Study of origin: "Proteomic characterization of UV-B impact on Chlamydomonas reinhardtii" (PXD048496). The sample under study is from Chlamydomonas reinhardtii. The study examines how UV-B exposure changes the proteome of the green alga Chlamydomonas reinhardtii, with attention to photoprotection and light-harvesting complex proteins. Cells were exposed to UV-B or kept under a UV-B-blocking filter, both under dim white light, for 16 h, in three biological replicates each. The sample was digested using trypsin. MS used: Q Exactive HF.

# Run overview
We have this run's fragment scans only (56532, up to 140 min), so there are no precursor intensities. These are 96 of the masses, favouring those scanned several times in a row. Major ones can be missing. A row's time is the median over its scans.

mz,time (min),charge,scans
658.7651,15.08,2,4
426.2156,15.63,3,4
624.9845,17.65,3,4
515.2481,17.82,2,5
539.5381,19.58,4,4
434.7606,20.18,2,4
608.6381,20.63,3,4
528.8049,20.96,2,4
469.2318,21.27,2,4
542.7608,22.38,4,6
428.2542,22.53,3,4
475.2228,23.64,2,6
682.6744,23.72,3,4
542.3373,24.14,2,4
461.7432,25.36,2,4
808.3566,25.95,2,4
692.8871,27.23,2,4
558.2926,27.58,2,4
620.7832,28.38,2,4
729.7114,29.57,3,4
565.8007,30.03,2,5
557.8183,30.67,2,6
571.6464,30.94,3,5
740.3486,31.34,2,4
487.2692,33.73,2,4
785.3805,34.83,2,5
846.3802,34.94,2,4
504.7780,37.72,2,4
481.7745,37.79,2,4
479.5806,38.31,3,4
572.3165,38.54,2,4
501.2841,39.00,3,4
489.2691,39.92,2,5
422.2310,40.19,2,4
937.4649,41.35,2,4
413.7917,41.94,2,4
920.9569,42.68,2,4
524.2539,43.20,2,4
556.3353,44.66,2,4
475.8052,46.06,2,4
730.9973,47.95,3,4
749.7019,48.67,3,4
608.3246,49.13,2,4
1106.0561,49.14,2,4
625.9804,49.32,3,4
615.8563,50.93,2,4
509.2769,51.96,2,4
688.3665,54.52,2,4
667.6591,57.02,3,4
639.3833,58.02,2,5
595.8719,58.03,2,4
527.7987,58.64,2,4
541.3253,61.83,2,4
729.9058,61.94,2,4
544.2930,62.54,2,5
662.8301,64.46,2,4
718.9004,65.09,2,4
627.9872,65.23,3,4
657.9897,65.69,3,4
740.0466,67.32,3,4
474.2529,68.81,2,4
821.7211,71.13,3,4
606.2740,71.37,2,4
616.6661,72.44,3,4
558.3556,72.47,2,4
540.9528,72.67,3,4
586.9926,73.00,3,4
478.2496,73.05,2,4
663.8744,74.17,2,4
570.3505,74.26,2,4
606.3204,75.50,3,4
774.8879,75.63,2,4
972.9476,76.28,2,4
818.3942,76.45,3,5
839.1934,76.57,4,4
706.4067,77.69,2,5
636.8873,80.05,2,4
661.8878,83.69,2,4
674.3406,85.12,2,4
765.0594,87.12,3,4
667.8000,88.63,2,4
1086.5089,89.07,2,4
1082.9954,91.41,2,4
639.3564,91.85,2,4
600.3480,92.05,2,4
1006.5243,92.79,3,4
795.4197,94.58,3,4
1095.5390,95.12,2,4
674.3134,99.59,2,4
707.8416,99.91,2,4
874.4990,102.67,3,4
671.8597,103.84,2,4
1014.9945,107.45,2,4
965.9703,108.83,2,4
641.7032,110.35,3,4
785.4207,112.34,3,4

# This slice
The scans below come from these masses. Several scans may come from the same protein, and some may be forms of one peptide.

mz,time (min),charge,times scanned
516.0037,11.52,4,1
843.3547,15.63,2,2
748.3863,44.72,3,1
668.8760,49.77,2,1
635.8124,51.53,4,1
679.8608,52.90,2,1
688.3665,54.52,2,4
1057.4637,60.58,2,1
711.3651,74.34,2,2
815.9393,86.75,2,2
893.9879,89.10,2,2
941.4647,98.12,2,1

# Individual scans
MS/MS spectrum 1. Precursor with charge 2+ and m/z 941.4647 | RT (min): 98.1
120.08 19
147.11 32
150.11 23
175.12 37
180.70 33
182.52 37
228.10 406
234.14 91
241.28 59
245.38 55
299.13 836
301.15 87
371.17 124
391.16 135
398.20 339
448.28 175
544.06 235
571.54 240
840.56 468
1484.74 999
First choice: [Formyl]-AQAVFDQEFQEITLSK
ID confidence: 0.40
Fragment ions:
| m/z | ion |
|---|---|
| 120.08 | imm. F |
| 147.11 | y1 |
| 228.10 | b2 |
| 234.14 | y2 |
| 299.13 | b3 |
| 391.16 | int(FDQ) |
| 398.20 | b4 |
| 448.28 | y4 |
| 1484.74 | y12 |

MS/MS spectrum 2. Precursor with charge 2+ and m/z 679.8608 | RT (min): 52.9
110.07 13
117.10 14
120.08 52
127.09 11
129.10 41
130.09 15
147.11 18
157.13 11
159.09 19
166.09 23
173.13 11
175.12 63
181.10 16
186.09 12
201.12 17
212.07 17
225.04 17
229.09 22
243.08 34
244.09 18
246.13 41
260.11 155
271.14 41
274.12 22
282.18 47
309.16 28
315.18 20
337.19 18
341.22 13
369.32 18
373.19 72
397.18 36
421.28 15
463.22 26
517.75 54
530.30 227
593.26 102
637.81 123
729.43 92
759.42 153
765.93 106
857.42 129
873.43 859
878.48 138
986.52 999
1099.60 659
First choice: VC[Carbamidomethyl]ILDIDVQGAR
ID confidence: 0.90
Fragment ions:
| m/z | ion |
|---|---|
| 175.12 | y1 |
| 186.09 | int(QG) |
| 260.11 | b2 |
| 373.19 | b3 |
| 530.30 | y5 |
| 873.43 | y8 |
| 986.52 | y9 |
| 1099.60 | y10 |

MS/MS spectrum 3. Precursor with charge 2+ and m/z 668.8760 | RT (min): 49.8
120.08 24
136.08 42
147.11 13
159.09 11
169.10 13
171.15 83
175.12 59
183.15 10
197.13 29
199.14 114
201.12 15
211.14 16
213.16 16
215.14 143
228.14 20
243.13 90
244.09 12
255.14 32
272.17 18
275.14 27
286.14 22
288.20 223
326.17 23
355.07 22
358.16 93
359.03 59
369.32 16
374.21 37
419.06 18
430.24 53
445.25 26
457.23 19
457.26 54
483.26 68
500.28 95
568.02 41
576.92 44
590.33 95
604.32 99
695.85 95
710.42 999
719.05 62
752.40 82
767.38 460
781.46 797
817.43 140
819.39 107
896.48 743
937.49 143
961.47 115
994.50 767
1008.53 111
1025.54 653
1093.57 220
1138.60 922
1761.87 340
First choice: VVLEDAPLPDIR
ID confidence: 0.99
Fragment ions:
| m/z | ion |
|---|---|
| 169.10 | int(AP) |
| 171.15 | a2 |
| 175.12 | y1 |
| 183.15 | int(PL-CO) |
| 199.14 | b2 |
| 211.14 | int(PL) |
| 213.16 | int(VL) |
| 215.14 | int(LE-CO) |
| 243.13 | int(LE) |
| 288.20 | y2 |
| 326.17 | int(LPD) |
| 358.16 | int(LED) |
| 457.23 | int(VLED) |
| 483.26 | y4-NH3 |
| 500.28 | y4 |
| 710.42 | y6 |
| 781.46 | y7 |
| 896.48 | y8 |
| 1138.60 | y10 |

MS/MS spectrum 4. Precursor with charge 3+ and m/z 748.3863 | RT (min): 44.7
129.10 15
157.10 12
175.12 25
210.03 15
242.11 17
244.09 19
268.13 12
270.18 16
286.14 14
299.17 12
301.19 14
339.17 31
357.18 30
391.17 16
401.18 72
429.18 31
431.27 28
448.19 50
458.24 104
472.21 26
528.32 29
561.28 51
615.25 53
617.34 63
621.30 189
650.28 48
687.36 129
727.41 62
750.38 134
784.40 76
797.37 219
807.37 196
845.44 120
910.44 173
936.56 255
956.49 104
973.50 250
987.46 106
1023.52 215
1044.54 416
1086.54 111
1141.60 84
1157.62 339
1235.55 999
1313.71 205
First choice: IGVM[Oxidation]GGEQAAGVLAQVEADKQR
ID confidence: 0.90
Fragment ions:
| m/z | ion |
|---|---|
| 175.12 | y1 |
| 244.09 | int(GGE) |
| 270.18 | b3 |
| 299.17 | int(AQV) |
| 339.17 | int(QVE-H2O) |
| 357.18 | int(QVE) |
| 431.27 | y3 |
| 617.34 | y5 |
| 845.44 | y7 |
| 973.50 | y8 |
| 987.46 | b11 |
| 1044.54 | y9 |
| 1157.62 | y10 |
| 1313.71 | y12 |

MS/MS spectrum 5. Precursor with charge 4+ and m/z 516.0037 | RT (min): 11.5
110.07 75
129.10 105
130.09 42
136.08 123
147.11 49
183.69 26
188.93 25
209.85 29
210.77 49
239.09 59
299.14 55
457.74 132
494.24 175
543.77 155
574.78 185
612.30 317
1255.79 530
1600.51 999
First choice: APRPNEQHGVHYYYTTK
ID confidence: 0.90
Fragment ions:
| m/z | ion |
|---|---|
| 110.07 | imm. H |
| 129.10 | y1-H2O |
| 130.09 | y1-NH3 |
| 136.08 | imm. Y |
| 147.11 | y1 |
| 494.24 | b9²⁺ |
| 543.77 | b10²⁺ |
| 612.30 | b11²⁺ |

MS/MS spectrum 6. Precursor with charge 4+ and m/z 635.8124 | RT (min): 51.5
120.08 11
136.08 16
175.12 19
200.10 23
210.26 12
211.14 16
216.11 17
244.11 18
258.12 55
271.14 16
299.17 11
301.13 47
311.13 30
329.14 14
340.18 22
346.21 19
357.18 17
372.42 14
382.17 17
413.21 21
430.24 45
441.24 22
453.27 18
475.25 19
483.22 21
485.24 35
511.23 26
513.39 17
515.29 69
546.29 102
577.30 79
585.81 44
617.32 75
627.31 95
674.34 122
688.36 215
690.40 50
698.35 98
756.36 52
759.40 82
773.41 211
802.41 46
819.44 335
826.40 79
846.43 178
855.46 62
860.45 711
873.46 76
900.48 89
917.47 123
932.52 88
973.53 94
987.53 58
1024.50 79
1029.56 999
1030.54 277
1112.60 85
First choice: AGEVQAAAAGAAEQAQAQASAAAAEAQK
ID confidence: 0.90
Fragment ions:
| m/z | ion |
|---|---|
| 200.10 | int(AAG) |
| 271.14 | int(QAA) |
| 299.17 | int(VQA) |
| 346.21 | y3 |
| 357.18 | b4 |
| 475.25 | y4 |
| 485.24 | b5 |
| 546.29 | y5 |
| 617.32 | y6 |
| 627.31 | b7 |
| 688.36 | y7 |
| 698.35 | b8 |
| 759.40 | y8 |
| 826.40 | b10 |
| 846.43 | y9 |
| 917.47 | y10 |

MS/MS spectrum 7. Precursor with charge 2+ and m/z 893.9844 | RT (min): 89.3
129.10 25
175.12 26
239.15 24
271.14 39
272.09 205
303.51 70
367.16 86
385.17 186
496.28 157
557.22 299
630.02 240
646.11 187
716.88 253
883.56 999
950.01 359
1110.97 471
First choice: [Formyl]-EGGLGDLAYPLVADLKK
ID confidence: 0.40
Fragment ions:
| m/z | ion |
|---|---|
| 129.10 | y1-H2O |
| 272.09 | b3 |
| 367.16 | b4-H2O |
| 385.17 | b4 |
| 496.28 | int(PLVAD) |
| 557.22 | b6 |
| 883.56 | y8 |

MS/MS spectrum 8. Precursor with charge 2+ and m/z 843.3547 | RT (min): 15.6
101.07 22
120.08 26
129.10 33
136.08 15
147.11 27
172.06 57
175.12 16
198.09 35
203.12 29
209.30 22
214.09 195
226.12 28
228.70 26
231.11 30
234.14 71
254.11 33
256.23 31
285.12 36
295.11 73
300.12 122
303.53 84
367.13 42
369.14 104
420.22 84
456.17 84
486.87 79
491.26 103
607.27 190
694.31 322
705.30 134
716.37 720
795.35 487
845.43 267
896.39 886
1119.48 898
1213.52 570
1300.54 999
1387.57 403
First choice: FM[Oxidation]GNTGGC[Carbamidomethyl]EPQAWSK
ID confidence: 0.99
Fragment ions:
| m/z | ion |
|---|---|
| 101.07 | imm. Q |
| 120.08 | imm. F |
| 129.10 | y1-H2O |
| 147.11 | y1 |
| 231.11 | b2-CH4SO |
| 234.14 | y2 |
| 295.11 | b2 |
| 420.22 | y3 |
| 491.26 | y4 |
| 716.37 | y6 |
| 845.43 | y7 |
| 1119.48 | y10 |

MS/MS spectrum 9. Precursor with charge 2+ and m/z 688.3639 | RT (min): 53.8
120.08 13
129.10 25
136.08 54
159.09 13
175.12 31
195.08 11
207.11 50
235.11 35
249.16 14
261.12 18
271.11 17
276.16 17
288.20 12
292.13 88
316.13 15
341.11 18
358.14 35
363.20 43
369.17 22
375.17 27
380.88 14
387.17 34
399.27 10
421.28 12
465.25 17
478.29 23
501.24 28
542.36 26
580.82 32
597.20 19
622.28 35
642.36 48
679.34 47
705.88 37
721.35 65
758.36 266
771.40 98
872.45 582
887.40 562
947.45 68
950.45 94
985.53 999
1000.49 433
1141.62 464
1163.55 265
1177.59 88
First choice: AYGVLTED[Dehydrated]GISLR
ID confidence: 0.65
Could also be: AYGVLTEDGIS[Dehydrated]LR (prob. 0.20)
Fragment ions under the best match:
| m/z | ion |
|---|---|
| 136.08 | imm. Y |
| 175.12 | y1 |
| 207.11 | a2 |
| 235.11 | b2 |
| 288.20 | y2 |
| 292.13 | b3 |
| 642.36 | y6 |
| 771.40 | y7 |
| 872.45 | y8 |
| 985.53 | y9 |
| 1141.62 | y11 |

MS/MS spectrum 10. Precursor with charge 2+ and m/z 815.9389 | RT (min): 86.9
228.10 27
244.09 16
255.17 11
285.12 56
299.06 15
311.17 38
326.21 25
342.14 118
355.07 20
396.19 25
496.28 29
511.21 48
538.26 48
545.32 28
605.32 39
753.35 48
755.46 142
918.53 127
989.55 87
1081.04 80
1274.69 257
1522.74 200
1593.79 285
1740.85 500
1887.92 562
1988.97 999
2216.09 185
First choice: EGGLGDLAYPLVADLK
ID confidence: 0.90
Fragment ions:
| m/z | ion |
|---|---|
| 244.09 | b3 |
| 396.19 | b5-H2O |
| 511.21 | b6-H2O |
| 545.32 | y5 |
| 755.46 | y7 |
| 918.53 | y8 |
| 989.55 | y9 |
| 1274.69 | y12 |

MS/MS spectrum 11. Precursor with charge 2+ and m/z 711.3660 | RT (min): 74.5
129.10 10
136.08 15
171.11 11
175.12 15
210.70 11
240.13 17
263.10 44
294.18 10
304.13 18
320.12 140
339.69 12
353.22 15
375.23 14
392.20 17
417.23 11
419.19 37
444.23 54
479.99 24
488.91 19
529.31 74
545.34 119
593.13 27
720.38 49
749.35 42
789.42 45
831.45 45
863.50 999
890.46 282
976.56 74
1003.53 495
First choice: [Formyl]-AYGVLTEDGISLR
ID confidence: 0.85
Fragment ions:
| m/z | ion |
|---|---|
| 136.08 | imm. Y |
| 171.11 | int(GI) |
| 175.12 | y1 |
| 263.10 | b2 |
| 320.12 | b3 |
| 375.23 | y3 |
| 419.19 | b4 |
| 545.34 | y5 |
| 789.42 | y7 |
| 890.46 | y8 |
| 1003.53 | y9 |

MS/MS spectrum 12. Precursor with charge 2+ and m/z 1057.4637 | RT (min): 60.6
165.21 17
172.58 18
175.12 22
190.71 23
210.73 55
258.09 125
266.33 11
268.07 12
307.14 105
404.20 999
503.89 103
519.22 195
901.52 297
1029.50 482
First choice: EVARHNGGVDSDSDRDDGGR
ID confidence: 0.45
Fragment ions:
| m/z | ion |
|---|---|
| 175.12 | y1 |
| 404.20 | y4 |
| 519.22 | y5 |

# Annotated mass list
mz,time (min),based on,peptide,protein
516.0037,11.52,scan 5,APRPNEQHGVHYYYTTK,Guanylate kinase 1 (A0A2K3DEF1)
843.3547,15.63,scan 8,FM[Oxidation]GNTGGC[Carbamidomethyl]EPQAWSK,ADP-ribosylglycohydrolase (A0A2K3D8I0)
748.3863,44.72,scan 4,IGVM[Oxidation]GGEQAAGVLAQVEADKQR,methylcrotonoyl-CoA carboxylase (A0A2K3DXT5)
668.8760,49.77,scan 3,VVLEDAPLPDIR,Guanylate kinase 1 (A0A2K3DEF1)
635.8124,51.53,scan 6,AGEVQAAAAGAAEQAQAQASAAAAEAQK,ADP-ribosylglycohydrolase (A0A2K3D8I0)
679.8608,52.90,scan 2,VC[Carbamidomethyl]ILDIDVQGAR,Guanylate kinase 1 (A0A2K3DEF1)
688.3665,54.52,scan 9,AYGVLTED[Dehydrated]GISLR (site uncertain),thioredoxin peroxidase
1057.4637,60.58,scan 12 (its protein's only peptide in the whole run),EVARHNGGVDSDSDRDDGGR (only a guess),"Uncharacterized protein (A0A2K3D810), if the peptide is right (rests on one peptide)"
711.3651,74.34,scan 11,[Formyl]-AYGVLTEDGISLR,thioredoxin peroxidase
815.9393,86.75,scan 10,EGGLGDLAYPLVADLK,thioredoxin peroxidase
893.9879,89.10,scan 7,[Formyl]-EGGLGDLAYPLVADLKK (only a guess),"thioredoxin peroxidase, if the peptide is right"
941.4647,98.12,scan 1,[Formyl]-AQAVFDQEFQEITLSK (only a guess),"thioredoxin peroxidase, if the peptide is right"

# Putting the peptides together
- Scans 2, 3 and 5: 3 peptides of Guanylate kinase 1 (CHLRE_09g394102v5, A0A2K3DEF1). These scans cover residues 82-98, 137-148 and 243-254 of its 592 residues.
- Scans 6 and 8: 2 peptides of ADP-ribosylglycohydrolase (CHLRE_11g477950v5, A0A2K3D8I0). These scans cover residues 79-93 and 616-643 of its 1011 residues.
- Scans 9, 10 and 11: 2 peptides of Peroxiredoxin (thioredoxin peroxidase, Q9FE86). These scans cover residues 131-146 and 152-164 of its 235 residues. Scans 1 and 7 may belong here too.